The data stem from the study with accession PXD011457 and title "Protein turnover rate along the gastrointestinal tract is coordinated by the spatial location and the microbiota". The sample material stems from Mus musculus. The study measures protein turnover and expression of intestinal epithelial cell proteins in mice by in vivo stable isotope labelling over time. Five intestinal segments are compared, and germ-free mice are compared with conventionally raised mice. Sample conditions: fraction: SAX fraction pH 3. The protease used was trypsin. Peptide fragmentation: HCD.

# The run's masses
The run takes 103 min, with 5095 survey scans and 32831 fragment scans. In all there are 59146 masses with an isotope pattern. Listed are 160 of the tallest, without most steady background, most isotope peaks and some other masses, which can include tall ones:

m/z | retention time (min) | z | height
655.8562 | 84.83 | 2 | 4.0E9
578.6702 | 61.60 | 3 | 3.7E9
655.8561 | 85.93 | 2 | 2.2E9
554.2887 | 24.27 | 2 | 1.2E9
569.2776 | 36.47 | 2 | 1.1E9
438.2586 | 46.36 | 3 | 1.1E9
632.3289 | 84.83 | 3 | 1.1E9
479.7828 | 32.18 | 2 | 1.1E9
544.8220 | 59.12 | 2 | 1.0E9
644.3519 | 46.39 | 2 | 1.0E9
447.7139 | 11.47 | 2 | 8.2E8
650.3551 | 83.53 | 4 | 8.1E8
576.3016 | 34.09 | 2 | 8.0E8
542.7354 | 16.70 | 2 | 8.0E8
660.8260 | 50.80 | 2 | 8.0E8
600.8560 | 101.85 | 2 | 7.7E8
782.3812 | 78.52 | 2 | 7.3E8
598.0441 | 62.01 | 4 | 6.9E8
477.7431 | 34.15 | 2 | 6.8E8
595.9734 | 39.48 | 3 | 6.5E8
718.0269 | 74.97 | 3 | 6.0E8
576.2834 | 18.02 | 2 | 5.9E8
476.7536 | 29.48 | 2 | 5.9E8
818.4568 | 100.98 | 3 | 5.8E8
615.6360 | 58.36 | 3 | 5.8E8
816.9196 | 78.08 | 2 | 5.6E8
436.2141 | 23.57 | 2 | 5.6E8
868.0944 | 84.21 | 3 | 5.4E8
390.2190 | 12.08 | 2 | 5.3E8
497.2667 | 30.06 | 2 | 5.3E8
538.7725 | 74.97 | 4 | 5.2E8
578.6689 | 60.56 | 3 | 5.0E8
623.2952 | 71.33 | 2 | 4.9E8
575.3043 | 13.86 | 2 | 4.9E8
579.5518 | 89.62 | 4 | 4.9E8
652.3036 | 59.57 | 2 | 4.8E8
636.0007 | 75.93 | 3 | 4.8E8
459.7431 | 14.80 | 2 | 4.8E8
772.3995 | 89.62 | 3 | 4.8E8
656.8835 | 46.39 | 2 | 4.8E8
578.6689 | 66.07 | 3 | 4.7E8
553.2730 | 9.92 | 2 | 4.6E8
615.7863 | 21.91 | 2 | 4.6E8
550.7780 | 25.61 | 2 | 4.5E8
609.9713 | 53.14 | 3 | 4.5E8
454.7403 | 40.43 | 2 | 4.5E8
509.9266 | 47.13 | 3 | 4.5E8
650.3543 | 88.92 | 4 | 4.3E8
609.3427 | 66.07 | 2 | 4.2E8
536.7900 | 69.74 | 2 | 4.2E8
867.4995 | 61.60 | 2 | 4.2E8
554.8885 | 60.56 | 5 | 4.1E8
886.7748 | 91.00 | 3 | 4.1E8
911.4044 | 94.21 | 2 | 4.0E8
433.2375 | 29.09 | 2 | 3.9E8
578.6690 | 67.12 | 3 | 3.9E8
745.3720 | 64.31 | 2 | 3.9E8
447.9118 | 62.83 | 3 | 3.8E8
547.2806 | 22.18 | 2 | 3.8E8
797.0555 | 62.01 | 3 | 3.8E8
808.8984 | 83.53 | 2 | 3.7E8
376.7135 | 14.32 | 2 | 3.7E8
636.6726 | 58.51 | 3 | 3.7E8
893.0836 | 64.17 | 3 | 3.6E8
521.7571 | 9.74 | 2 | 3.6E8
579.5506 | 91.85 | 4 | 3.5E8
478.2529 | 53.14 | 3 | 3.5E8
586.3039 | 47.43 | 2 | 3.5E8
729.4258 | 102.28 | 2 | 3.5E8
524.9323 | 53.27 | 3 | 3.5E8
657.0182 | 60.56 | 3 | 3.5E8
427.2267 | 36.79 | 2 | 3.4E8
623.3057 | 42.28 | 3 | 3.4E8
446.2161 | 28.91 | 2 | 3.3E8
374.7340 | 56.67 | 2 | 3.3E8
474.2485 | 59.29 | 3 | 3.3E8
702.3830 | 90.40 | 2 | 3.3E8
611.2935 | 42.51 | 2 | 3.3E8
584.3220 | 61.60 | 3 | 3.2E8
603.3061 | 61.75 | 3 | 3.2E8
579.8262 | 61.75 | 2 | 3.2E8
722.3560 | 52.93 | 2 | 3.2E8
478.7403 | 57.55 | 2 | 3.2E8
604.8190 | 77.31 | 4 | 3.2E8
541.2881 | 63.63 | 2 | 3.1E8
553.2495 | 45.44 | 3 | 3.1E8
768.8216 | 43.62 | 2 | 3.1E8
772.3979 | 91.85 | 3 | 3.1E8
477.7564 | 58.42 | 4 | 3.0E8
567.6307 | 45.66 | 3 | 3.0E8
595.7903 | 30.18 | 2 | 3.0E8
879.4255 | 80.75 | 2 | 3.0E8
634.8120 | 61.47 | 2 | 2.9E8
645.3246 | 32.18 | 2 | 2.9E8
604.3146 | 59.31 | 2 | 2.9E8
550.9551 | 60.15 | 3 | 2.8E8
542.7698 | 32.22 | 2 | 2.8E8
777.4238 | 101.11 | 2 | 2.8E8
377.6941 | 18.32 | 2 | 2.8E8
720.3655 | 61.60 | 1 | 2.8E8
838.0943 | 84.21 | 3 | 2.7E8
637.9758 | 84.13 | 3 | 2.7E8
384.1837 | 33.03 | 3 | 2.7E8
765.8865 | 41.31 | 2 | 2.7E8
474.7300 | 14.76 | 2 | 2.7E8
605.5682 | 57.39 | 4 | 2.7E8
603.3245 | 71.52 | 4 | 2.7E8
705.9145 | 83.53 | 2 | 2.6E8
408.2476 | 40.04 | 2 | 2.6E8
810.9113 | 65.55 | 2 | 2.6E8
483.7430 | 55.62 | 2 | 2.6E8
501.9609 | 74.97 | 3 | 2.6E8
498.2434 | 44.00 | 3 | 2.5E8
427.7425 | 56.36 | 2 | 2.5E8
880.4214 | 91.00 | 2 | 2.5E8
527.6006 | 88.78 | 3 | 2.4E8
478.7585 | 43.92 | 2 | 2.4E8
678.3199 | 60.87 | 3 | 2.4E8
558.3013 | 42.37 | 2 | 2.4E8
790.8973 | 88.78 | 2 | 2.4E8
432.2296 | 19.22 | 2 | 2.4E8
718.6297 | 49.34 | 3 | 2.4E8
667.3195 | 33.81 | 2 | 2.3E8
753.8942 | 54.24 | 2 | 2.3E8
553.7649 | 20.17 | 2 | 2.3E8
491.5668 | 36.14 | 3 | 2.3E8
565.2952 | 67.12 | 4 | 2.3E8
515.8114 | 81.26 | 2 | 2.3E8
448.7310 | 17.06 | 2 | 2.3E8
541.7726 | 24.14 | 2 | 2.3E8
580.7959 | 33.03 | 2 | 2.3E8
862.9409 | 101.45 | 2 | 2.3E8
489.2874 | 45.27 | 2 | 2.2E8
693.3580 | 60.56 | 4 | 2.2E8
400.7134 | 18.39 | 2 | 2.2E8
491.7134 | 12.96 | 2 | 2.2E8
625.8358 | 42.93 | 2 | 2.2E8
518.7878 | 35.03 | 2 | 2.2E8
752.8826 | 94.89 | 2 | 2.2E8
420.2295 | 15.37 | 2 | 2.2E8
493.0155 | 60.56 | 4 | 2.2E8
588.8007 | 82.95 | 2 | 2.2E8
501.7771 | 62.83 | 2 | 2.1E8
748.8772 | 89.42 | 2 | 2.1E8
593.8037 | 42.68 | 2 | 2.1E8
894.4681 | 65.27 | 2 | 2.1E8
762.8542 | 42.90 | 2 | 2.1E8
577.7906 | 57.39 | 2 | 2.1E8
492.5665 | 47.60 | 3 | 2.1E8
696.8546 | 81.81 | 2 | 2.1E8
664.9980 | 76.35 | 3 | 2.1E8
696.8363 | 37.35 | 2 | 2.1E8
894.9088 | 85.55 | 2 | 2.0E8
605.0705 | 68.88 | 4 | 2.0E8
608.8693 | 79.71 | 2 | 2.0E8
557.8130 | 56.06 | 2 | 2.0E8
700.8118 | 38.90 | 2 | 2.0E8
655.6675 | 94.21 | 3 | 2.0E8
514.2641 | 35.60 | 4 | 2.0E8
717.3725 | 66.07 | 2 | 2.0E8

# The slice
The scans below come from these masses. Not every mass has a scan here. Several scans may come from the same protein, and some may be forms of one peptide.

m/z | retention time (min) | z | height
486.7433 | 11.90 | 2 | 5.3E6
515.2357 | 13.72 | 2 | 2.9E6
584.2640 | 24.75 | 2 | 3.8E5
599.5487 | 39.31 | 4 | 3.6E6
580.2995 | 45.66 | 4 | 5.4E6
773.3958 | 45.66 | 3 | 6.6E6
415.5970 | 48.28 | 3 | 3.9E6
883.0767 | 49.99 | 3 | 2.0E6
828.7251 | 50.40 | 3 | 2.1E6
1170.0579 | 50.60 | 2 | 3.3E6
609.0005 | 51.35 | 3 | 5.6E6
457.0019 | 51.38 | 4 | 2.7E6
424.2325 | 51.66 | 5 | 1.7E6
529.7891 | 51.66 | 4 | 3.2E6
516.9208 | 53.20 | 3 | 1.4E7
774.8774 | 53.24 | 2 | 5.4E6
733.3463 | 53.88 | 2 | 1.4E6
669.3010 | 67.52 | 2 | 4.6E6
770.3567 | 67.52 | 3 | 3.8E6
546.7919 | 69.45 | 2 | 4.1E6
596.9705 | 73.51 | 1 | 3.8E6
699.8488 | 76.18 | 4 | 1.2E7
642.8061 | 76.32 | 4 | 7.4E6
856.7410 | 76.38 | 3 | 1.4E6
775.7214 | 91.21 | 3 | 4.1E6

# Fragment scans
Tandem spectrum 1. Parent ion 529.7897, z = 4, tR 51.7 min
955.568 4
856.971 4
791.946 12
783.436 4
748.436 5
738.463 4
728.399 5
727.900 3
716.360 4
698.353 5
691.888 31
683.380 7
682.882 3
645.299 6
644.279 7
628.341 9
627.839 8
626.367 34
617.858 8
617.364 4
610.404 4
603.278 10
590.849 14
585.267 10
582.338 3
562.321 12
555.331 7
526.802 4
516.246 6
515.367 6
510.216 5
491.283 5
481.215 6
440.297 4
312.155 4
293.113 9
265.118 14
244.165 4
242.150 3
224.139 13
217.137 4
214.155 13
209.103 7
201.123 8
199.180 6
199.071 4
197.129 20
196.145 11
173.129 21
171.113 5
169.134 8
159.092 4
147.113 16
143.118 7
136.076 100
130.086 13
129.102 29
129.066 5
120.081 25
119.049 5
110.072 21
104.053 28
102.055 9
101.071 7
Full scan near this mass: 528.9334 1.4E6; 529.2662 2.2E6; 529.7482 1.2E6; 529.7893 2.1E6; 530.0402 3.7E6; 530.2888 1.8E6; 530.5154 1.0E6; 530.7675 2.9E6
Leading candidate: QLYESLMAAHVSRDRVIK [confident, 99%]
Protein: Protein MIX23 (Mix23, Q8R3Q6)
Peak identities:
955.568 4 y8-NH3
856.971 4 ?
791.946 12 y14++
783.436 4 y14-NH3++
748.436 5 y13++
738.463 4 ?
728.399 5 ?
727.900 3 ?
716.360 4 b6-H2O
698.353 5 ?
691.888 31 y12++
683.380 7 y12-NH3++
682.882 3 y12-H2O++
645.299 6 ?
644.279 7 ?
628.341 9 ?
627.839 8 ?
626.367 34 y11++
617.858 8 y11-NH3++
617.364 4 y11-H2O++
610.404 4 ?
603.278 10 b5-H2O
590.849 14 y10++
585.267 10 ?
582.338 3 y10-NH3++
562.321 12 ?
555.331 7 y9++
526.802 4 ?
516.246 6 b4-H2O
515.367 6 y4
510.216 5 ?
491.283 5 ?
481.215 6 ?
440.297 4 ?
312.155 4 ?
293.113 9 internal YE
265.118 14 internal YE-CO
244.165 4 ?
242.150 3 b2
224.139 13 b2-H2O
217.137 4 ?
214.155 13 a2
209.103 7 internal AH
201.123 8 internal SL
199.180 6 ?
199.071 4 ?
197.129 20 ?
196.145 11 ?
173.129 21 internal SL-CO
171.113 5 ?
169.134 8 ?
159.092 4 ?
147.113 16 y1
143.118 7 ?
136.076 100 imm Y
130.086 13 y1-NH3
129.102 29 y1-H2O
129.066 5 ?
120.081 25 ?
119.049 5 ?
110.072 21 imm H
104.053 28 imm M
102.055 9 imm E
101.071 7 a1

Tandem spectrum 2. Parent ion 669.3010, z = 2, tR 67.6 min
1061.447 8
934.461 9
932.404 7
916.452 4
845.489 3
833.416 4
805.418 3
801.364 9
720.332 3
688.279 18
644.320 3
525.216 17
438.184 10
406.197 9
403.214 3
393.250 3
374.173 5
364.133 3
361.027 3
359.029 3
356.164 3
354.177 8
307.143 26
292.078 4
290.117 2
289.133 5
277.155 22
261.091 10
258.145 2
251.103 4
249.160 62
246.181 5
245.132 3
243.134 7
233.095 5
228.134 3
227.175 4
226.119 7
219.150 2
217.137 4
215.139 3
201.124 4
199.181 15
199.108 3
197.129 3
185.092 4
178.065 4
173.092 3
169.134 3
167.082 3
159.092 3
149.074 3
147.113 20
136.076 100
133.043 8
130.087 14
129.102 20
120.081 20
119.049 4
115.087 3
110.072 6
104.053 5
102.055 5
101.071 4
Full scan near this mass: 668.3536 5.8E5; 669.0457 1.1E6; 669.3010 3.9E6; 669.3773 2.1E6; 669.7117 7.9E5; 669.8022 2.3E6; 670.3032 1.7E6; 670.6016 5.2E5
Leading candidate: YLEMIYSMC[+57.0215]K [confident, 99%]
Protein: Importin-7 (Ipo7, Q9EPL8)
Peak identities:
1061.447 8 y8
934.461 9 ?
932.404 7 y7
916.452 4 ?
845.489 3 ?
833.416 4 ?
805.418 3 ?
801.364 9 y6
720.332 3 ?
688.279 18 y5
644.320 3 ?
525.216 17 y4
438.184 10 y3
406.197 9 b3
403.214 3 ?
393.250 3 ?
374.173 5 internal LEM
364.133 3 ?
361.027 3 ?
359.029 3 ?
356.164 3 internal LEM-H2O
354.177 8 ?
307.143 26 y2
292.078 4 internal MC[+57.0215]
290.117 2 y2-NH3
289.133 5 y2-H2O
277.155 22 b2
261.091 10 internal EM
258.145 2 ?
251.103 4 internal YS
249.160 62 a2
246.181 5 ?
245.132 3 internal MI
243.134 7 internal LE
233.095 5 internal EM-CO
228.134 3 ?
227.175 4 ?
226.119 7 ?
219.150 2 ?
217.137 4 internal MI-CO
215.139 3 internal LE-CO
201.124 4 ?
199.181 15 ?
199.108 3 ?
197.129 3 ?
185.092 4 ?
178.065 4 ?
173.092 3 ?
169.134 3 ?
167.082 3 ?
159.092 3 ?
149.074 3 ?
147.113 20 y1
136.076 100 imm Y
133.043 8 imm C(cam)
130.087 14 y1-NH3
129.102 20 y1-H2O
120.081 20 ?
119.049 4 ?
115.087 3 ?
110.072 6 ?
104.053 5 imm M
102.055 5 imm E
101.071 4 ?

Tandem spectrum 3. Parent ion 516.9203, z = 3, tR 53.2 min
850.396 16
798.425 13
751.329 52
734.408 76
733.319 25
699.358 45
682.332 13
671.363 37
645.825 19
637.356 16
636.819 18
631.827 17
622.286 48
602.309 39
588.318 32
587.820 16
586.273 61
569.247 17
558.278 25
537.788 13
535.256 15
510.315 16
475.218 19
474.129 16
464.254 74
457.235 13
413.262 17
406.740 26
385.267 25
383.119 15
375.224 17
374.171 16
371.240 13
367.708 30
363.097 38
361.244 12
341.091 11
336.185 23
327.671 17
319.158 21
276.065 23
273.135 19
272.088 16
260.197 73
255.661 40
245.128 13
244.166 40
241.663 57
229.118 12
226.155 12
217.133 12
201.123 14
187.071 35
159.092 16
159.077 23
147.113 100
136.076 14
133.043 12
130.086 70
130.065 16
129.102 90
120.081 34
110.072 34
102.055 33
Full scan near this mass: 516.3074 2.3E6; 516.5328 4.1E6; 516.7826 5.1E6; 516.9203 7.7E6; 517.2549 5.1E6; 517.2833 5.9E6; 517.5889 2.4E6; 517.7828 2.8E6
Leading candidate: NWREIVESC[+57.0215]DLK [confident, 99%]
Protein: Protein transport protein Sec31A (Sec31a, Q3UPL0)
Peak identities:
850.396 16 y7
798.425 13 b6
751.329 52 y6
734.408 76 ?
733.319 25 y6-H2O
699.358 45 b5
682.332 13 b5-NH3
671.363 37 a5
645.825 19 ?
637.356 16 ?
636.819 18 ?
631.827 17 ?
622.286 48 y5
602.309 39 ?
588.318 32 ?
587.820 16 ?
586.273 61 b4
569.247 17 b4-NH3
558.278 25 a4
537.788 13 ?
535.256 15 y4
510.315 16 ?
475.218 19 ?
474.129 16 ?
464.254 74 ?
457.235 13 b3
413.262 17 ?
406.740 26 ?
385.267 25 ?
383.119 15 ?
375.224 17 y3
374.171 16 ?
371.240 13 ?
367.708 30 ?
363.097 38 internal SC[+57.0215]D
361.244 12 ?
341.091 11 ?
336.185 23 ?
327.671 17 ?
319.158 21 ?
276.065 23 ?
273.135 19 a2
272.088 16 ?
260.197 73 y2
255.661 40 ?
245.128 13 ?
244.166 40 ?
241.663 57 ?
229.118 12 b3++
226.155 12 ?
217.133 12 ?
201.123 14 ?
187.071 35 ?
159.092 16 imm W
159.077 23 ?
147.113 100 y1
136.076 14 ?
133.043 12 imm C(cam)
130.086 70 y1-NH3
130.065 16 ?
129.102 90 y1-H2O
120.081 34 ?
110.072 34 ?
102.055 33 imm E

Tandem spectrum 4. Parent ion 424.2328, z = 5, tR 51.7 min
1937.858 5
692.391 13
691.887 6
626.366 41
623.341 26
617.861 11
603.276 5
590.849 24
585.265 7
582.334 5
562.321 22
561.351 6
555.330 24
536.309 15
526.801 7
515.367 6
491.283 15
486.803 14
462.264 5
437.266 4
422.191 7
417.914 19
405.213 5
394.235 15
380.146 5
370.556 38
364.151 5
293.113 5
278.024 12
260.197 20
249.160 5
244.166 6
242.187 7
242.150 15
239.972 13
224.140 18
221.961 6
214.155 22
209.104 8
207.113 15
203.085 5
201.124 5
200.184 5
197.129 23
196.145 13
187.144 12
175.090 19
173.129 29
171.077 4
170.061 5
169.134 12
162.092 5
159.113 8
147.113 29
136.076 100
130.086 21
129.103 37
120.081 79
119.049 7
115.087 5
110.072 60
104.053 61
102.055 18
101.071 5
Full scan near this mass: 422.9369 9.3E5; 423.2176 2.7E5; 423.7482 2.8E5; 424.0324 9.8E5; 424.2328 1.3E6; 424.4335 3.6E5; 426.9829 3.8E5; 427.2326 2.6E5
Leading candidate: QLYESLMAAHVSRDRVIK selected as M+1 [confident, 99%]
Protein: Protein MIX23 (Mix23, Q8R3Q6)
Peak identities:
1937.858 5 ?
692.391 13 y12++ 13C
691.887 6 y12++
626.366 41 y11++
623.341 26 ?
617.861 11 ?
603.276 5 b5-H2O
590.849 24 y10++
585.265 7 ?
582.334 5 y10-NH3++
562.321 22 ?
561.351 6 ?
555.330 24 y9++
536.309 15 ?
526.801 7 ?
515.367 6 y4
491.283 15 ?
486.803 14 y8++
462.264 5 ?
437.266 4 y7++
422.191 7 ?
417.914 19 y11+++
405.213 5 b3
394.235 15 y10+++
380.146 5 internal YES
370.556 38 y9+++
364.151 5 ?
293.113 5 internal YE
278.024 12 ?
260.197 20 y2
249.160 5 ?
244.166 6 ?
242.187 7 y2-H2O
242.150 15 b2
239.972 13 ?
224.140 18 b2-H2O
221.961 6 ?
214.155 22 a2
209.104 8 internal AH
207.113 15 ?
203.085 5 internal MA
201.124 5 internal SL
200.184 5 ?
197.129 23 ?
196.145 13 ?
187.144 12 ?
175.090 19 internal MA-CO
173.129 29 internal SL-CO
171.077 4 ?
170.061 5 ?
169.134 12 ?
162.092 5 ?
159.113 8 ?
147.113 29 y1
136.076 100 imm Y
130.086 21 y1-NH3
129.103 37 y1-H2O
120.081 79 ?
119.049 7 ?
115.087 5 ?
110.072 60 imm H
104.053 61 imm M
102.055 18 imm E
101.071 5 a1

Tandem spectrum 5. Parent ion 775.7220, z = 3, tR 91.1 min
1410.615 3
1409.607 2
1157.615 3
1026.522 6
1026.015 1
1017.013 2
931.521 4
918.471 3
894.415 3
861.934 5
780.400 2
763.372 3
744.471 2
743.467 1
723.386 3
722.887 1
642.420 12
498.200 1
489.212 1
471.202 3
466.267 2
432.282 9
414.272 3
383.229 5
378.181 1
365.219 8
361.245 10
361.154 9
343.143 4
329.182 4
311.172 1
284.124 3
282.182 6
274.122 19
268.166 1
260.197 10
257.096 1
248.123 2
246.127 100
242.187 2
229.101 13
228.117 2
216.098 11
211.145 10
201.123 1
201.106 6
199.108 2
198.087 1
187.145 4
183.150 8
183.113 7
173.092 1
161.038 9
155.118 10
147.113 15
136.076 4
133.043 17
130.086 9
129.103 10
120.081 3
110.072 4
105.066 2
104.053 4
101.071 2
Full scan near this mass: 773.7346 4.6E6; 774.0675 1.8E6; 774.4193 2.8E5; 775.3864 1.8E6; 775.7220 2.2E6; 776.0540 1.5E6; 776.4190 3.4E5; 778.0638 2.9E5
Leading candidate: C[+57.0215]LSQLYDRMPEGMTPLATLK selected as M+1 [confident, 99%]
Protein: Rhophilin-2 (Rhpn2, Q8BWR8)
Peak identities:
1410.615 3 ?
1409.607 2 ?
1157.615 3 y11
1026.522 6 y18++ 13C
1026.015 1 y18++
1017.013 2 y18-H2O++
931.521 4 y9
918.471 3 y16++
894.415 3 ?
861.934 5 y15++
780.400 2 y14++
763.372 3 ?
744.471 2 y7 13C
743.467 1 y7
723.386 3 y13++ 13C
722.887 1 y13++
642.420 12 y6
498.200 1 ?
489.212 1 b4
471.202 3 b4-H2O
466.267 2 y9++
432.282 9 y4
414.272 3 y4-H2O
383.229 5 internal TPLA
378.181 1 ?
365.219 8 ?
361.245 10 y3
361.154 9 b3
343.143 4 b3-H2O
329.182 4 internal LSQ
311.172 1 internal LSQ-H2O
284.124 3 internal PEG
282.182 6 internal PLA
274.122 19 b2
268.166 1 ?
260.197 10 y2
257.096 1 ?
248.123 2 ?
246.127 100 a2
242.187 2 y2-H2O
229.101 13 internal MP
228.117 2 ?
216.098 11 internal SQ
211.145 10 internal PL
201.123 1 internal LS
201.106 6 internal MP-CO
199.108 2 internal TP
198.087 1 internal SQ-H2O
187.145 4 ?
183.150 8 internal PL-CO
183.113 7 internal LS-H2O
173.092 1 internal AT
161.038 9 ?
155.118 10 ?
147.113 15 y1
136.076 4 imm Y
133.043 17 a1
130.086 9 y1-NH3
129.103 10 y1-H2O
120.081 3 ?
110.072 4 ?
105.066 2 ?
104.053 4 imm M
101.071 2 imm Q

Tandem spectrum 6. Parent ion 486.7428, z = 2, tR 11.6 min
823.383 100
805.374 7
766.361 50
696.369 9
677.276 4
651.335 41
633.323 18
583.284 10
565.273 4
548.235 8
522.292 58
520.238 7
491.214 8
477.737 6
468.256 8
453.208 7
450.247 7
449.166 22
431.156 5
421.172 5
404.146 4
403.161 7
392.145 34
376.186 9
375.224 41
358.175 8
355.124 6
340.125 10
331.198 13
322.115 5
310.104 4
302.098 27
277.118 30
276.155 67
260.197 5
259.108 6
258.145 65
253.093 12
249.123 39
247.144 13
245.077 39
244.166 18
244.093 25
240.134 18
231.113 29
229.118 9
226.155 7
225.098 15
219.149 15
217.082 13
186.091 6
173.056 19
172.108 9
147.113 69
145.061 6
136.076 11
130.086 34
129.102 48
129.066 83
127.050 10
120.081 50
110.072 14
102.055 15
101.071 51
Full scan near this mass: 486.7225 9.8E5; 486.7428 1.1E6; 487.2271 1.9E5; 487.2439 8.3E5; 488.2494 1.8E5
Leading candidate: EFIDHSPK [confident, 99%]
Protein: NADH dehydrogenase [ubiquinone] 1 beta subcomplex subunit 5, mitochondrial (Ndufb5, Q9CQH3)
Peak identities:
823.383 100 ?
805.374 7 ?
766.361 50 ?
696.369 9 y6
677.276 4 ?
651.335 41 ?
633.323 18 ?
583.284 10 y5
565.273 4 y5-H2O
548.235 8 ?
522.292 58 ?
520.238 7 ?
491.214 8 ?
477.737 6 parent-H2O++
468.256 8 y4
453.208 7 internal IDHS
450.247 7 y4-H2O
449.166 22 ?
431.156 5 ?
421.172 5 ?
404.146 4 ?
403.161 7 ?
392.145 34 ?
376.186 9 internal FID
375.224 41 ?
358.175 8 ?
355.124 6 ?
340.125 10 internal DHS
331.198 13 y3
322.115 5 internal DHS-H2O
310.104 4 ?
302.098 27 ?
277.118 30 b2
276.155 67 ?
260.197 5 ?
259.108 6 b2-H2O
258.145 65 ?
253.093 12 ?
249.123 39 a2
247.144 13 ?
245.077 39 ?
244.166 18 y2
244.093 25 ?
240.134 18 ?
231.113 29 ?
229.118 9 ?
226.155 7 y2-H2O
225.098 15 ?
219.149 15 ?
217.082 13 ?
186.091 6 ?
173.056 19 ?
172.108 9 ?
147.113 69 y1
145.061 6 ?
136.076 11 ?
130.086 34 y1-NH3
129.102 48 y1-H2O
129.066 83 ?
127.050 10 ?
120.081 50 imm F
110.072 14 imm H
102.055 15 a1
101.071 51 ?

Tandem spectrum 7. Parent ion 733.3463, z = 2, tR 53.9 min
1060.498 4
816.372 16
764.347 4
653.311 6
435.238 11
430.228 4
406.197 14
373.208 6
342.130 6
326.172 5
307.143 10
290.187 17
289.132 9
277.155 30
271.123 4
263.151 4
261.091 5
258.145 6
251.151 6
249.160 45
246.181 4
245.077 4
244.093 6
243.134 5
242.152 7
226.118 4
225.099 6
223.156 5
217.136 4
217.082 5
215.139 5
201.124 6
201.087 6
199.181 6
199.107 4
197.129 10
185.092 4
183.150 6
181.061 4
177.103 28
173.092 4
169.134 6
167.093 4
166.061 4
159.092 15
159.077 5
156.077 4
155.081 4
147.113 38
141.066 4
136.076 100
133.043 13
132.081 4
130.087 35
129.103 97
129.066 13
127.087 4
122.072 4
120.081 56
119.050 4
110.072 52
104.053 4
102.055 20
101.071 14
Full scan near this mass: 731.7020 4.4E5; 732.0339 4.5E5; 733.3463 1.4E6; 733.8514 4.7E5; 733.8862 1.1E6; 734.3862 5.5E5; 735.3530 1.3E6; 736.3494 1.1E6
Relative to scan 2, this peptide measures about 128.09 Da heavier. Recurring here: that scan's b2, b3 and y1. Shifted by that mass: scan 2's y2 to 435.238 (y3 here), y4 to 653.311 (y5 here), y5 to 816.372 (y6 here), y7 to 1060.498 (y8 here).
Leading candidate: YLEMIYSMC[+57.0215]KK [confident, 98%]
Protein: Importin-7 (Ipo7, Q9EPL8)
Peak identities:
1060.498 4 y8
816.372 16 y6
764.347 4 ?
653.311 6 y5
435.238 11 y3
430.228 4 ?
406.197 14 b3
373.208 6 ?
342.130 6 ?
326.172 5 ?
307.143 10 ?
290.187 17 ?
289.132 9 ?
277.155 30 b2
271.123 4 ?
263.151 4 ?
261.091 5 ?
258.145 6 ?
251.151 6 ?
249.160 45 a2
246.181 4 ?
245.077 4 ?
244.093 6 ?
243.134 5 ?
242.152 7 ?
226.118 4 ?
225.099 6 ?
223.156 5 ?
217.136 4 ?
217.082 5 ?
215.139 5 ?
201.124 6 ?
201.087 6 ?
199.181 6 ?
199.107 4 ?
197.129 10 ?
185.092 4 ?
183.150 6 ?
181.061 4 ?
177.103 28 ?
173.092 4 ?
169.134 6 ?
167.093 4 ?
166.061 4 ?
159.092 15 ?
159.077 5 ?
156.077 4 ?
155.081 4 ?
147.113 38 y1
141.066 4 ?
136.076 100 imm Y
133.043 13 imm C(cam)
132.081 4 ?
130.087 35 y1-NH3
129.103 97 y1-H2O
129.066 13 ?
127.087 4 ?
122.072 4 ?
120.081 56 ?
119.050 4 ?
110.072 52 ?
104.053 4 imm M
102.055 20 imm E
101.071 14 ?

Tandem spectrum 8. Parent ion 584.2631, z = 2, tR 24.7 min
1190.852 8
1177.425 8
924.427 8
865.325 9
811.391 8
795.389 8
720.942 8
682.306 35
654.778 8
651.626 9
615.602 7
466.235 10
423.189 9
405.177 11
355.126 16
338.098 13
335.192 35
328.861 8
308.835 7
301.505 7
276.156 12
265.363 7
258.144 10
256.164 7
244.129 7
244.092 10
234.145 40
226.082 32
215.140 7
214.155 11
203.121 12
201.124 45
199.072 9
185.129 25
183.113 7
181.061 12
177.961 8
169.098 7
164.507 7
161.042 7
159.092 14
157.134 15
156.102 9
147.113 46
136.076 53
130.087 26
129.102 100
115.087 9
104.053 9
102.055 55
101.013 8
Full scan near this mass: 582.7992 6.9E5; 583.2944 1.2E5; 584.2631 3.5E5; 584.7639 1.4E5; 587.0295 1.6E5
Leading candidate: ENELSEMTSK [confident, 99%]
Protein: Histone-lysine N-methyltransferase SETDB1 (Setdb1, O88974)
Peak identities:
1190.852 8 ?
1177.425 8 ?
924.427 8 y8
865.325 9 ?
811.391 8 ?
795.389 8 y7
720.942 8 ?
682.306 35 y6
654.778 8 ?
651.626 9 ?
615.602 7 ?
466.235 10 y4
423.189 9 ?
405.177 11 ?
355.126 16 b3-H2O
338.098 13 ?
335.192 35 y3
328.861 8 ?
308.835 7 ?
301.505 7 ?
276.156 12 ?
265.363 7 ?
258.144 10 ?
256.164 7 ?
244.129 7 ?
244.092 10 b2
234.145 40 y2
226.082 32 b2-H2O
215.140 7 ?
214.155 11 ?
203.121 12 ?
201.124 45 ?
199.072 9 ?
185.129 25 ?
183.113 7 ?
181.061 12 ?
177.961 8 ?
169.098 7 ?
164.507 7 ?
161.042 7 ?
159.092 14 ?
157.134 15 ?
156.102 9 ?
147.113 46 y1
136.076 53 ?
130.087 26 y1-NH3
129.102 100 y1-H2O
115.087 9 ?
104.053 9 imm M
102.055 55 a1
101.013 8 ?

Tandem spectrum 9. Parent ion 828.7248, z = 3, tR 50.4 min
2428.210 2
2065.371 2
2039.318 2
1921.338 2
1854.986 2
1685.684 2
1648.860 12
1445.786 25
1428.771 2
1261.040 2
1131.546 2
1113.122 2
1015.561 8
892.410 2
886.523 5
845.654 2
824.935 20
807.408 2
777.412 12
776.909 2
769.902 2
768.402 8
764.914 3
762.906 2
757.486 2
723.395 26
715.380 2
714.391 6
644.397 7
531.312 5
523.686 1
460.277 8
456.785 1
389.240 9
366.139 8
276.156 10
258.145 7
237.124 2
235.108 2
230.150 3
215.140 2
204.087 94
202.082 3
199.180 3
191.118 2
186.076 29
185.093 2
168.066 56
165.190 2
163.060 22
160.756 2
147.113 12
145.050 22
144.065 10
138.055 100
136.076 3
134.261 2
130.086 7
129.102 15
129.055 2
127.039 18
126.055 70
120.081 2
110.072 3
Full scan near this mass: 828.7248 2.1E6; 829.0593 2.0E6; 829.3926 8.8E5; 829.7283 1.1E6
Leading candidate: NSTKEEILAALEK plus an N-glycan near 1038 Da; its composition is open [fairly confident, 90%]
Protein: Prosaposin (Psap, Q61207)
Peak identities:
2428.210 2 ?
2065.371 2 ?
2039.318 2 ?
1921.338 2 ?
1854.986 2 ?
1685.684 2 ?
1648.860 12 Y1
1445.786 25 Y0
1428.771 2 ?
1261.040 2 ?
1131.546 2 ?
1113.122 2 ?
1015.561 8 y9
892.410 2 ?
886.523 5 y8
845.654 2 ?
824.935 20 Y1++
807.408 2 ?
777.412 12 ?
776.909 2 ?
769.902 2 ?
768.402 8 ?
764.914 3 ?
762.906 2 ?
757.486 2 y7
723.395 26 Y0++
715.380 2 ?
714.391 6 ?
644.397 7 y6
531.312 5 y5
523.686 1 ?
460.277 8 y4
456.785 1 ?
389.240 9 y3
366.139 8 oxonium HexHexNAc
276.156 10 y2
258.145 7 y2-H2O
237.124 2 ?
235.108 2 ?
230.150 3 internal TK
215.140 2 ?
204.087 94 oxonium HexNAc
202.082 3 b2
199.180 3 ?
191.118 2 ?
186.076 29 oxonium HexNAc-H2O
185.093 2 ?
168.066 56 oxonium HexNAc-2H2O
165.190 2 ?
163.060 22 ?
160.756 2 ?
147.113 12 y1
145.050 22 ?
144.065 10 oxonium HexNAc fragment
138.055 100 oxonium HexNAc fragment
136.076 3 ?
134.261 2 ?
130.086 7 y1-NH3
129.102 15 y1-H2O
129.055 2 ?
127.039 18 ?
126.055 70 ?
120.081 2 ?
110.072 3 ?

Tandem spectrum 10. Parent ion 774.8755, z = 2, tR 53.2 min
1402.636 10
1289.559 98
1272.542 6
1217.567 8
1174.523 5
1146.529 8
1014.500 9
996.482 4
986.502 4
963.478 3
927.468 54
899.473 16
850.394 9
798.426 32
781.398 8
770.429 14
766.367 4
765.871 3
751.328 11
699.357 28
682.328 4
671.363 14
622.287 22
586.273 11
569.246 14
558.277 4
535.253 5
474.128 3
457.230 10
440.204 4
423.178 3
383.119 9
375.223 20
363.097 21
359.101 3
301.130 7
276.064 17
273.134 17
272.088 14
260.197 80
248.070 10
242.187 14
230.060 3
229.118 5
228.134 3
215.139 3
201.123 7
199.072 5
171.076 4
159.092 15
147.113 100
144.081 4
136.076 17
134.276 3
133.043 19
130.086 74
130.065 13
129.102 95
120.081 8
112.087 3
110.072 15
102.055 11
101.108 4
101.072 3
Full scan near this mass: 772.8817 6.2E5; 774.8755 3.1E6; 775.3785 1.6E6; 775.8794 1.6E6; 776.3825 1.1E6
Same neutral mass as scan 3, at another charge and at about the same time. The peaks in common include scan 3's b6, y1, y2, y3, y4, y5, y6 and y7.
Leading candidate: NWREIVESC[+57.0215]DLK [confident, 99%]
Protein: Protein transport protein Sec31A (Sec31a, Q3UPL0)
Peak identities:
1402.636 10 b11
1289.559 98 b10
1272.542 6 b10-NH3
1217.567 8 ?
1174.523 5 b9
1146.529 8 a9
1014.500 9 b8
996.482 4 b8-H2O
986.502 4 a8
963.478 3 y8
927.468 54 b7
899.473 16 a7
850.394 9 y7
798.426 32 b6
781.398 8 b6-NH3
770.429 14 a6
766.367 4 parent-NH3++
765.871 3 parent-H2O++
751.328 11 y6
699.357 28 b5
682.328 4 b5-NH3
671.363 14 a5
622.287 22 y5
586.273 11 b4
569.246 14 b4-NH3
558.277 4 a4
535.253 5 y4
474.128 3 ?
457.230 10 b3
440.204 4 b3-NH3
423.178 3 ?
383.119 9 ?
375.223 20 y3
363.097 21 internal SC[+57.0215]D
359.101 3 ?
301.130 7 b2
276.064 17 internal C[+57.0215]D
273.134 17 a2
272.088 14 ?
260.197 80 y2
248.070 10 internal SC[+57.0215]
242.187 14 y2-H2O
230.060 3 internal SC[+57.0215]-H2O
229.118 5 internal VE
228.134 3 ?
215.139 3 ?
201.123 7 internal VE-CO
199.072 5 ?
171.076 4 ?
159.092 15 imm W
147.113 100 y1
144.081 4 ?
136.076 17 ?
134.276 3 ?
133.043 19 imm C(cam)
130.086 74 y1-NH3
130.065 13 ?
129.102 95 y1-H2O
120.081 8 ?
112.087 3 imm R-NH3
110.072 15 ?
102.055 11 imm E
101.108 4 imm K
101.072 3 ?

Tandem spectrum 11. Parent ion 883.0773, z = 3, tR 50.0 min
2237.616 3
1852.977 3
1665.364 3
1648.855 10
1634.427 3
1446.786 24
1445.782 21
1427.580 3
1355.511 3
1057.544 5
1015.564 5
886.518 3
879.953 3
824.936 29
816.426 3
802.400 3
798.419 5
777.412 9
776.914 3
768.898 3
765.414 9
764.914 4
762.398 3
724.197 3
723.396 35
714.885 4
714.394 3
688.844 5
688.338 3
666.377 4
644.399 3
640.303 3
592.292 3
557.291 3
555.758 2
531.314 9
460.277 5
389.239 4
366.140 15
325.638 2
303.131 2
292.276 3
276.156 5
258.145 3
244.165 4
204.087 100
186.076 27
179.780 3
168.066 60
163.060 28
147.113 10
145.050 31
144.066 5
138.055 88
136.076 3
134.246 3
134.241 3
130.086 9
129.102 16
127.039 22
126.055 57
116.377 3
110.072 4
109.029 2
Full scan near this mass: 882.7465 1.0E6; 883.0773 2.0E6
Leading candidate: NSTKEEILAALEK carrying about 1200 Da of N-glycan of unsettled composition, taking the precursor as the M+1 isotope peak [fairly confident, 90%]
Protein: Prosaposin (Psap, Q61207)
Peak identities:
2237.616 3 ?
1852.977 3 ?
1665.364 3 ?
1648.855 10 Y1
1634.427 3 ?
1446.786 24 Y0 13C
1445.782 21 Y0
1427.580 3 ?
1355.511 3 ?
1057.544 5 b10
1015.564 5 y9
886.518 3 y8
879.953 3 ?
824.936 29 Y1++
816.426 3 ?
802.400 3 b7
798.419 5 ?
777.412 9 ?
776.914 3 ?
768.898 3 ?
765.414 9 ?
764.914 4 ?
762.398 3 ?
724.197 3 ?
723.396 35 Y0++
714.885 4 ?
714.394 3 ?
688.844 5 ?
688.338 3 ?
666.377 4 y12++
644.399 3 y6
640.303 3 ?
592.292 3 ?
557.291 3 ?
555.758 2 ?
531.314 9 y5
460.277 5 y4
389.239 4 y3
366.140 15 oxonium HexHexNAc
325.638 2 ?
303.131 2 b3
292.276 3 ?
276.156 5 y2
258.145 3 y2-H2O
244.165 4 ?
204.087 100 oxonium HexNAc
186.076 27 oxonium HexNAc-H2O
179.780 3 ?
168.066 60 oxonium HexNAc-2H2O
163.060 28 ?
147.113 10 y1
145.050 31 ?
144.066 5 oxonium HexNAc fragment
138.055 88 oxonium HexNAc fragment
136.076 3 ?
134.246 3 ?
134.241 3 ?
130.086 9 y1-NH3
129.102 16 y1-H2O
127.039 22 ?
126.055 57 ?
116.377 3 ?
110.072 4 ?
109.029 2 ?

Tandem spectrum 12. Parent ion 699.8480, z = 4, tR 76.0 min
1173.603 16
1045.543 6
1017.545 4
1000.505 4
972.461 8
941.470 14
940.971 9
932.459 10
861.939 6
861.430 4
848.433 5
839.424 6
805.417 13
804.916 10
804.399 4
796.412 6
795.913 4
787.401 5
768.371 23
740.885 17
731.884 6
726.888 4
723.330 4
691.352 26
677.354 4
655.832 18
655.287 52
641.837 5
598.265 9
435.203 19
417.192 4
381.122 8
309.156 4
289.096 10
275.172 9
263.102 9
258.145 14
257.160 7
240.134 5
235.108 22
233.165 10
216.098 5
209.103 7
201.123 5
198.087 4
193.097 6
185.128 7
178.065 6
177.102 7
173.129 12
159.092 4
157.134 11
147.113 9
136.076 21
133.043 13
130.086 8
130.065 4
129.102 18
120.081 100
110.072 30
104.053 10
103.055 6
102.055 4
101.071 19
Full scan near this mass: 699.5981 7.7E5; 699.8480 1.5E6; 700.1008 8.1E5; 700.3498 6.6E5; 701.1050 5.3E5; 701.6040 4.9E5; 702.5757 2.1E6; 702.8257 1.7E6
Leading candidate: DFLNRSAQLQHAVQSQGFIGYC[+57.0215]QK selected as M+1 [confident, 99%]
Protein: Protein transport protein Sec31A (Sec31a, Q3UPL0)
Peak identities:
1173.603 16 b10
1045.543 6 b9
1017.545 4 a9
1000.505 4 ?
972.461 8 y8
941.470 14 b17++ 13C
940.971 9 b17++
932.459 10 b8
861.939 6 ?
861.430 4 ?
848.433 5 b15++
839.424 6 b15-H2O++
805.417 13 b14++ 13C
804.916 10 b14++
804.399 4 b7
796.412 6 b14-H2O++ 13C
795.913 4 b14-H2O++
787.401 5 ?
768.371 23 y6
740.885 17 b13++
731.884 6 b13-H2O++
726.888 4 ?
723.330 4 ?
691.352 26 b12++
677.354 4 ?
655.832 18 b11++
655.287 52 y5
641.837 5 ?
598.265 9 y4
435.203 19 y3
417.192 4 y3-H2O
381.122 8 internal GYC[+57.0215]
309.156 4 ?
289.096 10 internal C[+57.0215]Q
275.172 9 y2
263.102 9 b2
258.145 14 y2-NH3
257.160 7 y2-H2O
240.134 5 ?
235.108 22 a2
233.165 10 ?
216.098 5 internal QS
209.103 7 internal HA
201.123 5 ?
198.087 4 internal QS-H2O
193.097 6 ?
185.128 7 ?
178.065 6 ?
177.102 7 ?
173.129 12 ?
159.092 4 ?
157.134 11 ?
147.113 9 y1
136.076 21 imm Y
133.043 13 imm C(cam)
130.086 8 y1-NH3
130.065 4 ?
129.102 18 y1-H2O
120.081 100 imm F
110.072 30 imm H
104.053 10 ?
103.055 6 ?
102.055 4 ?
101.071 19 imm Q

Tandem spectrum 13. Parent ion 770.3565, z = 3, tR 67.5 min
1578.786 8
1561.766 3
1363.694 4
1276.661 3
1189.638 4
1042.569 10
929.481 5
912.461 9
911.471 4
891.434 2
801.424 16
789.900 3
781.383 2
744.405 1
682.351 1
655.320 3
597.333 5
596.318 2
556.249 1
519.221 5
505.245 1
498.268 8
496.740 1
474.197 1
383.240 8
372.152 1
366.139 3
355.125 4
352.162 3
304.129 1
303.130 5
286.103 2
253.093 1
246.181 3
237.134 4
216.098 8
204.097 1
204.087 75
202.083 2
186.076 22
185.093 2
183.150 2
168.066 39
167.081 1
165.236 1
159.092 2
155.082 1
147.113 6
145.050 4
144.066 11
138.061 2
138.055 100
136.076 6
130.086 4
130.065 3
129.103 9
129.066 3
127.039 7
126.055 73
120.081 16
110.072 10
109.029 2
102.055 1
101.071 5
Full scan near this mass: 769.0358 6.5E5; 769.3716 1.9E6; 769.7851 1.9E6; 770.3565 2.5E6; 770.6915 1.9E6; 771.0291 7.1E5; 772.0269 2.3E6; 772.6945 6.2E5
Leading candidate: TN[+730.2644]SSFIQGFVDHVK [fairly confident, 90%]
Protein: Prosaposin (Psap, Q61207)
Peak identities:
1578.786 8 Y0
1561.766 3 ?
1363.694 4 y12
1276.661 3 y11
1189.638 4 y10
1042.569 10 y9
929.481 5 y8
912.461 9 y8-NH3
911.471 4 y8-H2O
891.434 2 Y1++
801.424 16 y7
789.900 3 Y0++
781.383 2 ?
744.405 1 y6
682.351 1 y12++
655.320 3 ?
597.333 5 y5
596.318 2 ?
556.249 1 ?
519.221 5 b5-H2O
505.245 1 ?
498.268 8 y4
496.740 1 ?
474.197 1 ?
383.240 8 y3
372.152 1 b4-H2O
366.139 3 oxonium HexHexNAc
355.125 4 ?
352.162 3 internal VDH
304.129 1 ?
303.130 5 b3
286.103 2 b3-NH3
253.093 1 internal DH
246.181 3 y2
237.134 4 internal HV
216.098 8 b2
204.097 1 ?
204.087 75 oxonium HexNAc
202.083 2 internal NS
186.076 22 oxonium HexNAc-H2O
185.093 2 ?
183.150 2 ?
168.066 39 oxonium HexNAc-2H2O
167.081 1 ?
165.236 1 ?
159.092 2 ?
155.082 1 ?
147.113 6 y1
145.050 4 ?
144.066 11 oxonium HexNAc fragment
138.061 2 ?
138.055 100 oxonium HexNAc fragment
136.076 6 ?
130.086 4 y1-NH3
130.065 3 ?
129.103 9 y1-H2O
129.066 3 ?
127.039 7 ?
126.055 73 ?
120.081 16 imm F
110.072 10 imm H
109.029 2 ?
102.055 1 ?
101.071 5 imm Q

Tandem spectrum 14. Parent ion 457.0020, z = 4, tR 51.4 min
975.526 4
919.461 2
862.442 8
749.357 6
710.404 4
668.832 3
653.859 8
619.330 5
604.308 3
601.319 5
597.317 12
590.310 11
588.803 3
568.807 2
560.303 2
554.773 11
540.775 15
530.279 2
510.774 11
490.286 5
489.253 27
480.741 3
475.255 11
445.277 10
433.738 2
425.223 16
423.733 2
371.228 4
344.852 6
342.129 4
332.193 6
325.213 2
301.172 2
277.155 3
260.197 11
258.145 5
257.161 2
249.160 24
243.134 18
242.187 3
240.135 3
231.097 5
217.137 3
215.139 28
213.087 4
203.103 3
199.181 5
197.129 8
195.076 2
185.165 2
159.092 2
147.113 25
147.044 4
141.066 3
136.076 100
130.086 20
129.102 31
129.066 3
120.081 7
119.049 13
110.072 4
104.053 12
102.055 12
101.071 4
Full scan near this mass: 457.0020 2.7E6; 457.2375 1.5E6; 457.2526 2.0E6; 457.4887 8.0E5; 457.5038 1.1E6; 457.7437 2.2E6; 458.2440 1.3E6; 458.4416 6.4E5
Leading candidate: YLELLGYRKEDLGQK [confident, 99%]
Protein: Protein transport protein Sec31A (Sec31a, Q3UPL0)
Peak identities:
975.526 4 ?
919.461 2 ?
862.442 8 ?
749.357 6 ?
710.404 4 y12++
668.832 3 ?
653.859 8 y11++
619.330 5 ?
604.308 3 ?
601.319 5 ?
597.317 12 y10++
590.310 11 ?
588.803 3 y10-NH3++
568.807 2 y9++
560.303 2 y5
554.773 11 ?
540.775 15 ?
530.279 2 ?
510.774 11 ?
490.286 5 ?
489.253 27 ?
480.741 3 ?
475.255 11 ?
445.277 10 y4
433.738 2 ?
425.223 16 ?
423.733 2 ?
371.228 4 ?
344.852 6 ?
342.129 4 ?
332.193 6 y3
325.213 2 ?
301.172 2 ?
277.155 3 b2
260.197 11 ?
258.145 5 y2-NH3
257.161 2 y2-H2O
249.160 24 a2
243.134 18 ?
242.187 3 ?
240.135 3 ?
231.097 5 ?
217.137 3 ?
215.139 28 ?
213.087 4 ?
203.103 3 ?
199.181 5 ?
197.129 8 ?
195.076 2 ?
185.165 2 ?
159.092 2 ?
147.113 25 y1
147.044 4 ?
141.066 3 ?
136.076 100 imm Y
130.086 20 y1-NH3
129.102 31 y1-H2O
129.066 3 ?
120.081 7 ?
119.049 13 ?
110.072 4 ?
104.053 12 ?
102.055 12 imm E
101.071 4 imm Q

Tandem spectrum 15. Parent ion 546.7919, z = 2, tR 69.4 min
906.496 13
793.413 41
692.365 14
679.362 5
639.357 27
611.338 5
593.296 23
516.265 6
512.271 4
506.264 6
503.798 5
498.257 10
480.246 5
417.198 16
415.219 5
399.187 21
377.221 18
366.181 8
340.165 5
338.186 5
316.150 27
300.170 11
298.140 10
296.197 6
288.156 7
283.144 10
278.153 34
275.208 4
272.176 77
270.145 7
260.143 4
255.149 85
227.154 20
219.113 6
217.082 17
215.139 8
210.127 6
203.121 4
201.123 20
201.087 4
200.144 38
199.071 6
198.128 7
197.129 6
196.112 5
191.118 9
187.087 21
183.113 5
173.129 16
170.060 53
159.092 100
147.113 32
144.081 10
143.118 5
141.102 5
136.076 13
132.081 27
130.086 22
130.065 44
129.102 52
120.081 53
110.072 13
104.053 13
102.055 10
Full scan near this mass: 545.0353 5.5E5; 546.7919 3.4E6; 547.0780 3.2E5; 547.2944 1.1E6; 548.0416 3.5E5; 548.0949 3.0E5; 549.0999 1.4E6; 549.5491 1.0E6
Leading candidate: WLTVSEVMK [confident, 99%]
Protein: Rhophilin-2 (Rhpn2, Q8BWR8)
Peak identities:
906.496 13 y8
793.413 41 y7
692.365 14 y6
679.362 5 ?
639.357 27 ?
611.338 5 ?
593.296 23 y5
516.265 6 ?
512.271 4 ?
506.264 6 y4
503.798 5 ?
498.257 10 ?
480.246 5 ?
417.198 16 internal TVSE
415.219 5 internal VSEV
399.187 21 ?
377.221 18 y3
366.181 8 ?
340.165 5 ?
338.186 5 ?
316.150 27 internal VSE
300.170 11 b2
298.140 10 internal VSE-H2O
296.197 6 ?
288.156 7 internal TVS
283.144 10 ?
278.153 34 y2
275.208 4 ?
272.176 77 a2
270.145 7 internal TVS-H2O
260.143 4 y2-H2O
255.149 85 ?
227.154 20 ?
219.113 6 ?
217.082 17 ?
215.139 8 ?
210.127 6 ?
203.121 4 ?
201.123 20 ?
201.087 4 ?
200.144 38 ?
199.071 6 ?
198.128 7 ?
197.129 6 ?
196.112 5 ?
191.118 9 ?
187.087 21 ?
183.113 5 ?
173.129 16 ?
170.060 53 ?
159.092 100 imm W
147.113 32 y1
144.081 10 ?
143.118 5 ?
141.102 5 ?
136.076 13 ?
132.081 27 ?
130.086 22 y1-NH3
130.065 44 ?
129.102 52 y1-H2O
120.081 53 ?
110.072 13 ?
104.053 13 imm M
102.055 10 imm E

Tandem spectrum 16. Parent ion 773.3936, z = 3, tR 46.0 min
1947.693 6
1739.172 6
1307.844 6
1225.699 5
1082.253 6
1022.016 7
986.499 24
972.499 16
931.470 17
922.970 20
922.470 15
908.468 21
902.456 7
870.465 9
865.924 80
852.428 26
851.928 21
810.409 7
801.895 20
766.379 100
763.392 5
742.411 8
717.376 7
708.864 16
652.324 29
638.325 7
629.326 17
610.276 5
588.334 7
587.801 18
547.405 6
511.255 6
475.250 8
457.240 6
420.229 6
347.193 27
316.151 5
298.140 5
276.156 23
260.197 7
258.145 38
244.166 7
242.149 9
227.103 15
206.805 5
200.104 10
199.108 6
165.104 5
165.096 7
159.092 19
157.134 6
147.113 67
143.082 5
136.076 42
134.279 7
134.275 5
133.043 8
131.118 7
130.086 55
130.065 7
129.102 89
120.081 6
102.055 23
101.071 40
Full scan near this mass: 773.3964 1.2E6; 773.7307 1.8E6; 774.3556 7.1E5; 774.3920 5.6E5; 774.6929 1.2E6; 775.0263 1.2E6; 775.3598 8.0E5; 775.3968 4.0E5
Leading candidate: GRVRQYTSPEEIDAQLQAEK [confident, 99%]
Protein: 28 kDa heat- and acid-stable phosphoprotein (Pdap1, Q3UHX2)
Peak identities:
1947.693 6 ?
1739.172 6 ?
1307.844 6 ?
1225.699 5 ?
1082.253 6 ?
1022.016 7 b18++
986.499 24 b17++
972.499 16 ?
931.470 17 b8-NH3
922.970 20 b16++ 13C
922.470 15 b16++
908.468 21 ?
902.456 7 y8
870.465 9 ?
865.924 80 b15++
852.428 26 ?
851.928 21 ?
810.409 7 ?
801.895 20 b14++
766.379 100 b13++
763.392 5 ?
742.411 8 b6-H2O
717.376 7 ?
708.864 16 b12++
652.324 29 b11++
638.325 7 ?
629.326 17 ?
610.276 5 ?
588.334 7 y5
587.801 18 b10++
547.405 6 ?
511.255 6 ?
475.250 8 y4
457.240 6 y4-H2O
420.229 6 ?
347.193 27 y3
316.151 5 ?
298.140 5 ?
276.156 23 y2
260.197 7 ?
258.145 38 y2-H2O
244.166 7 ?
242.149 9 internal QL
227.103 15 internal PE
206.805 5 ?
200.104 10 internal AQ
199.108 6 internal PE-CO
165.104 5 ?
165.096 7 y3-H2O++
159.092 19 ?
157.134 6 ?
147.113 67 y1
143.082 5 ?
136.076 42 imm Y
134.279 7 ?
134.275 5 ?
133.043 8 ?
131.118 7 ?
130.086 55 y1-NH3
130.065 7 ?
129.102 89 y1-H2O
120.081 6 ?
102.055 23 imm E
101.071 40 imm Q

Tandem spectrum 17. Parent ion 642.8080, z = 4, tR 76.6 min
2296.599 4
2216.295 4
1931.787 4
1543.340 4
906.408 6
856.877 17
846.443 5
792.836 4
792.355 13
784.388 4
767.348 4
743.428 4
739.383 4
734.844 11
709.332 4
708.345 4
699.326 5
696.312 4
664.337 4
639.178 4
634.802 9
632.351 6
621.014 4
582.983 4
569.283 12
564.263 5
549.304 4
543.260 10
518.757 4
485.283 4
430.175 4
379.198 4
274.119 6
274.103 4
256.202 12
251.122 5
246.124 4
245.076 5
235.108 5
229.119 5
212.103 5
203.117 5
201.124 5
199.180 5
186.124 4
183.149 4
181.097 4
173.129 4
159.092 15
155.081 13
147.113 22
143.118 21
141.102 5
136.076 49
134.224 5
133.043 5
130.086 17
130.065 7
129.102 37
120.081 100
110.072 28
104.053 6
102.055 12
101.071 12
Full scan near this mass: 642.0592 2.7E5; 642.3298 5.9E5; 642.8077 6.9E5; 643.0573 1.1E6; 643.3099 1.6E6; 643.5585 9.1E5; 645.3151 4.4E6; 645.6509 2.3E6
Leading candidate: IPTAC[+57.0215]ITVEDAEMMSRMASRGNK [fairly confident, 90%]
Protein: Carboxypeptidase Q (Cpq, Q9WVJ3)
Peak identities:
2296.599 4 ?
2216.295 4 ?
1931.787 4 ?
1543.340 4 ?
906.408 6 y16++
856.877 17 y15++
846.443 5 ?
792.836 4 ?
792.355 13 y14++
784.388 4 ?
767.348 4 ?
743.428 4 ?
739.383 4 b7-H2O
734.844 11 y13++
709.332 4 ?
708.345 4 ?
699.326 5 y12++
696.312 4 ?
664.337 4 ?
639.178 4 ?
634.802 9 y11++
632.351 6 y6
621.014 4 ?
582.983 4 ?
569.283 12 y10++
564.263 5 ?
549.304 4 ?
543.260 10 b5
518.757 4 ?
485.283 4 ?
430.175 4 internal PTAC[+57.0215]
379.198 4 ?
274.119 6 ?
274.103 4 ?
256.202 12 ?
251.122 5 ?
246.124 4 ?
245.076 5 ?
235.108 5 ?
229.119 5 ?
212.103 5 ?
203.117 5 ?
201.124 5 ?
199.180 5 ?
186.124 4 ?
183.149 4 a2
181.097 4 ?
173.129 4 ?
159.092 15 ?
155.081 13 ?
147.113 22 y1
143.118 21 ?
141.102 5 ?
136.076 49 ?
134.224 5 ?
133.043 5 imm C(cam)
130.086 17 y1-NH3
130.065 7 ?
129.102 37 y1-H2O
120.081 100 ?
110.072 28 ?
104.053 6 imm M
102.055 12 imm E
101.071 12 ?

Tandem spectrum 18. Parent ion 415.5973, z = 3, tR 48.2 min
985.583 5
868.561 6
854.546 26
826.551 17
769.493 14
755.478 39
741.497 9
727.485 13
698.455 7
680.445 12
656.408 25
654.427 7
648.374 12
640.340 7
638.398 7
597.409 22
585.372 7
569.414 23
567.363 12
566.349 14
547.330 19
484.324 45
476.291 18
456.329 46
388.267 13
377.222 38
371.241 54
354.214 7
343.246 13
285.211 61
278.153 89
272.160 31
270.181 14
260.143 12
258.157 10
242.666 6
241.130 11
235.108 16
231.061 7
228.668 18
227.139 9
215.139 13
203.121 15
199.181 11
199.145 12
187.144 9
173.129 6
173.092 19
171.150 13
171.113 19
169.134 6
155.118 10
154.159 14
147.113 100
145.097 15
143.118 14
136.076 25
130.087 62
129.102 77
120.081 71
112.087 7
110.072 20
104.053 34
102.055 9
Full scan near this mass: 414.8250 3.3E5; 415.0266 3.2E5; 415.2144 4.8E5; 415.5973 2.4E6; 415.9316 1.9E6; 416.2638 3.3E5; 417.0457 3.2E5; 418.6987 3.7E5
Leading candidate: ITRLITAVVMK [confident, 99%]
Protein: Protein transport protein Sec31A (Sec31a, Q3UPL0)
Peak identities:
985.583 5 ?
868.561 6 b8
854.546 26 ?
826.551 17 ?
769.493 14 b7
755.478 39 ?
741.497 9 a7
727.485 13 ?
698.455 7 b6
680.445 12 b6-H2O
656.408 25 ?
654.427 7 ?
648.374 12 y6
640.340 7 ?
638.398 7 ?
597.409 22 b5
585.372 7 ?
569.414 23 a5
567.363 12 ?
566.349 14 y10++
547.330 19 y5
484.324 45 b4
476.291 18 y4
456.329 46 a4
388.267 13 ?
377.222 38 y3
371.241 54 b3
354.214 7 b3-NH3
343.246 13 a3
285.211 61 ?
278.153 89 y2
272.160 31 internal TAV
270.181 14 internal AVV
260.143 12 y2-H2O
258.157 10 internal TR
242.666 6 b4++
241.130 11 ?
235.108 16 ?
231.061 7 ?
228.668 18 ?
227.139 9 ?
215.139 13 b2
203.121 15 ?
199.181 11 ?
199.145 12 internal VV
187.144 9 a2
173.129 6 ?
173.092 19 internal TA
171.150 13 internal VV-CO
171.113 19 internal AV
169.134 6 ?
155.118 10 ?
154.159 14 ?
147.113 100 y1
145.097 15 internal TA-CO
143.118 14 internal AV-CO
136.076 25 ?
130.087 62 y1-NH3
129.102 77 y1-H2O
120.081 71 ?
112.087 7 imm R-NH3
110.072 20 ?
104.053 34 imm M
102.055 9 ?

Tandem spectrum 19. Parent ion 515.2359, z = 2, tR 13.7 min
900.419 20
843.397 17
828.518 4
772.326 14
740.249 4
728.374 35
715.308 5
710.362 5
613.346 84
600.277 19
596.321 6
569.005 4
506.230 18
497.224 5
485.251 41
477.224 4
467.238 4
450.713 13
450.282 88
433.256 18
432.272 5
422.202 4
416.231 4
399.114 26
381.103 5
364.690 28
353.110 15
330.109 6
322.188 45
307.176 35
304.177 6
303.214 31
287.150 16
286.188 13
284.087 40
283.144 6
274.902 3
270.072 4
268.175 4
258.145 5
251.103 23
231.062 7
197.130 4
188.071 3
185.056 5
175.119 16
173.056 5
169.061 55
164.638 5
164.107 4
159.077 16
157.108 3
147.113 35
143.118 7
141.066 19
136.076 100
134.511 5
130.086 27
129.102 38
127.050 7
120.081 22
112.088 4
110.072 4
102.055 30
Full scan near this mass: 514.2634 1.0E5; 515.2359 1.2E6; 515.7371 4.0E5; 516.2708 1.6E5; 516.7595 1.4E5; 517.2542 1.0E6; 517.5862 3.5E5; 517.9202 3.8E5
Leading candidate: EGDDYFRK [confident, 99%]
Protein: Rhophilin-2 (Rhpn2, Q8BWR8)
Peak identities:
900.419 20 y7
843.397 17 y6
828.518 4 ?
772.326 14 ?
740.249 4 ?
728.374 35 y5
715.308 5 ?
710.362 5 y5-H2O
613.346 84 y4
600.277 19 ?
596.321 6 y4-NH3
569.005 4 ?
506.230 18 parent-H2O++
497.224 5 ?
485.251 41 ?
477.224 4 ?
467.238 4 internal YFR
450.713 13 y7++
450.282 88 y3
433.256 18 y3-NH3
432.272 5 y3-H2O
422.202 4 y6++
416.231 4 ?
399.114 26 b4-H2O
381.103 5 ?
364.690 28 y5++
353.110 15 ?
330.109 6 ?
322.188 45 ?
307.176 35 y4++
304.177 6 internal FR
303.214 31 y2
287.150 16 ?
286.188 13 y2-NH3
284.087 40 b3-H2O
283.144 6 ?
274.902 3 ?
270.072 4 ?
268.175 4 ?
258.145 5 ?
251.103 23 ?
231.062 7 internal DD
197.130 4 ?
188.071 3 ?
185.056 5 ?
175.119 16 ?
173.056 5 internal GD
169.061 55 b2-H2O
164.638 5 ?
164.107 4 ?
159.077 16 a2
157.108 3 ?
147.113 35 y1
143.118 7 ?
141.066 19 ?
136.076 100 imm Y
134.511 5 ?
130.086 27 y1-NH3
129.102 38 y1-H2O
127.050 7 ?
120.081 22 imm F
112.088 4 imm R-NH3
110.072 4 ?
102.055 30 a1

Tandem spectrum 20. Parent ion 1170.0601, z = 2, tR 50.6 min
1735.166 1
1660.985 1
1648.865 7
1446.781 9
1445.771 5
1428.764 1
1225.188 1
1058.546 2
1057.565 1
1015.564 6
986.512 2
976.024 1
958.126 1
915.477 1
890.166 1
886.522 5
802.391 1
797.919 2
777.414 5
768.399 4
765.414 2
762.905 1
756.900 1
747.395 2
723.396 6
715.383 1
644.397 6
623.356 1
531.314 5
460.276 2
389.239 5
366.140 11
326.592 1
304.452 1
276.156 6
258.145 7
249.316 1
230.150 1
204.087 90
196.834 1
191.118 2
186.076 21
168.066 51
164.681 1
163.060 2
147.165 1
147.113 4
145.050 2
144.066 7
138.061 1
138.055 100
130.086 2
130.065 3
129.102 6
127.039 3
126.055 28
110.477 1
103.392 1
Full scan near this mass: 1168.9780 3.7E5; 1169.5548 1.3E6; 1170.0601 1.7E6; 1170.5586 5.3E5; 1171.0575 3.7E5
Leading candidate: N[+892.3172]STKEEILAALEK selected as M+1 [fairly confident, 90%]
Protein: Prosaposin (Psap, Q61207)
Peak identities:
1735.166 1 ?
1660.985 1 ?
1648.865 7 Y1
1446.781 9 Y0 13C
1445.771 5 Y0
1428.764 1 ?
1225.188 1 ?
1058.546 2 ?
1057.565 1 ?
1015.564 6 y9
986.512 2 b9
976.024 1 ?
958.126 1 ?
915.477 1 b8
890.166 1 ?
886.522 5 y8
802.391 1 b7
797.919 2 ?
777.414 5 ?
768.399 4 ?
765.414 2 ?
762.905 1 ?
756.900 1 ?
747.395 2 ?
723.396 6 Y0++
715.383 1 ?
644.397 6 y6
623.356 1 ?
531.314 5 y5
460.276 2 y4
389.239 5 y3
366.140 11 oxonium HexHexNAc
326.592 1 ?
304.452 1 ?
276.156 6 y2
258.145 7 y2-H2O
249.316 1 ?
230.150 1 internal TK
204.087 90 oxonium HexNAc
196.834 1 ?
191.118 2 ?
186.076 21 oxonium HexNAc-H2O
168.066 51 oxonium HexNAc-2H2O
164.681 1 ?
163.060 2 ?
147.165 1 ?
147.113 4 y1
145.050 2 ?
144.066 7 oxonium HexNAc fragment
138.061 1 ?
138.055 100 oxonium HexNAc fragment
130.086 2 y1-NH3
130.065 3 ?
129.102 6 y1-H2O
127.039 3 ?
126.055 28 ?
110.477 1 ?
103.392 1 ?

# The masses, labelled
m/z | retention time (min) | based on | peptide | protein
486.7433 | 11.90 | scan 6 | EFIDHSPK | Ndufb5
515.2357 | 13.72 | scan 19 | EGDDYFRK | Rhpn2
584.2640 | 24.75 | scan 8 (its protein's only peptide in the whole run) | ENELSEMTSK | Setdb1 (rests on one peptide)
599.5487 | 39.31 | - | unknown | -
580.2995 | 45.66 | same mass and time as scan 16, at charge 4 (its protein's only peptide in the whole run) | GRVRQYTSPEEIDAQLQAEK | Pdap1 (rests on one peptide)
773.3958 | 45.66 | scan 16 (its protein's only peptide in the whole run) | GRVRQYTSPEEIDAQLQAEK | Pdap1 (rests on one peptide)
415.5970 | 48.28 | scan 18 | ITRLITAVVMK | Sec31a
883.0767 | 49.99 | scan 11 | NSTKEEILAALEK, glycosylated (about 1200 Da of glycan, composition uncertain), taking the precursor as the M+1 isotope peak | Psap
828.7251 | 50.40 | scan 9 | NSTKEEILAALEK carrying about 1038 Da of N-glycan of unsettled composition | Psap
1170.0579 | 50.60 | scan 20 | N[+892.3172]STKEEILAALEK selected as M+1 | Psap
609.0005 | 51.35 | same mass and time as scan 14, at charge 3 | YLELLGYRKEDLGQK | Sec31a
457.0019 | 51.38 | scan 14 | YLELLGYRKEDLGQK | Sec31a
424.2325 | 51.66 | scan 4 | QLYESLMAAHVSRDRVIK selected as M+1 | Mix23
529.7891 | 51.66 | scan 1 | QLYESLMAAHVSRDRVIK | Mix23
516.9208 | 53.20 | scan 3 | NWREIVESC[+57.0215]DLK | Sec31a
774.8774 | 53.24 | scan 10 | NWREIVESC[+57.0215]DLK | Sec31a
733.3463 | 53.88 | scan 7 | YLEMIYSMC[+57.0215]KK | Ipo7
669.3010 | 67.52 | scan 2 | YLEMIYSMC[+57.0215]K | Ipo7
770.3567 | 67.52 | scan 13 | TN[+730.2644]SSFIQGFVDHVK | Psap
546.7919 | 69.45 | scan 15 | WLTVSEVMK | Rhpn2
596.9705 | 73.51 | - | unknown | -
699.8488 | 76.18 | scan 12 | DFLNRSAQLQHAVQSQGFIGYC[+57.0215]QK selected as M+1 | Sec31a
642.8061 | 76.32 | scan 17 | IPTAC[+57.0215]ITVEDAEMMSRMASRGNK | Cpq
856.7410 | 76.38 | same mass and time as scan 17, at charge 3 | IPTAC[+57.0215]ITVEDAEMMSRMASRGNK | Cpq
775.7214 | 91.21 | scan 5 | C[+57.0215]LSQLYDRMPEGMTPLATLK selected as M+1 | Rhpn2

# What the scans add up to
- Scans 2 and 7: 2 peptides of Importin-7 (Ipo7, Q9EPL8). These scans cover residues 714-724 of its 1038 residues.
- Scans 3, 10, 12, 14 and 18: 4 peptides of Protein transport protein Sec31A (Sec31a, Q3UPL0). These scans cover residues 436-459, 488-502 and 624-646 of its 1230 residues.
- Scans 5, 15 and 19: 3 peptides of Rhophilin-2 (Rhpn2, Q8BWR8). These scans cover residues 16-23, 381-400 and 568-576 of its 686 residues.
- Scans 9, 11, 13 and 20: 2 peptides of Prosaposin (Psap, Q61207). These scans cover residues 213-226 and 459-471 of its 557 residues.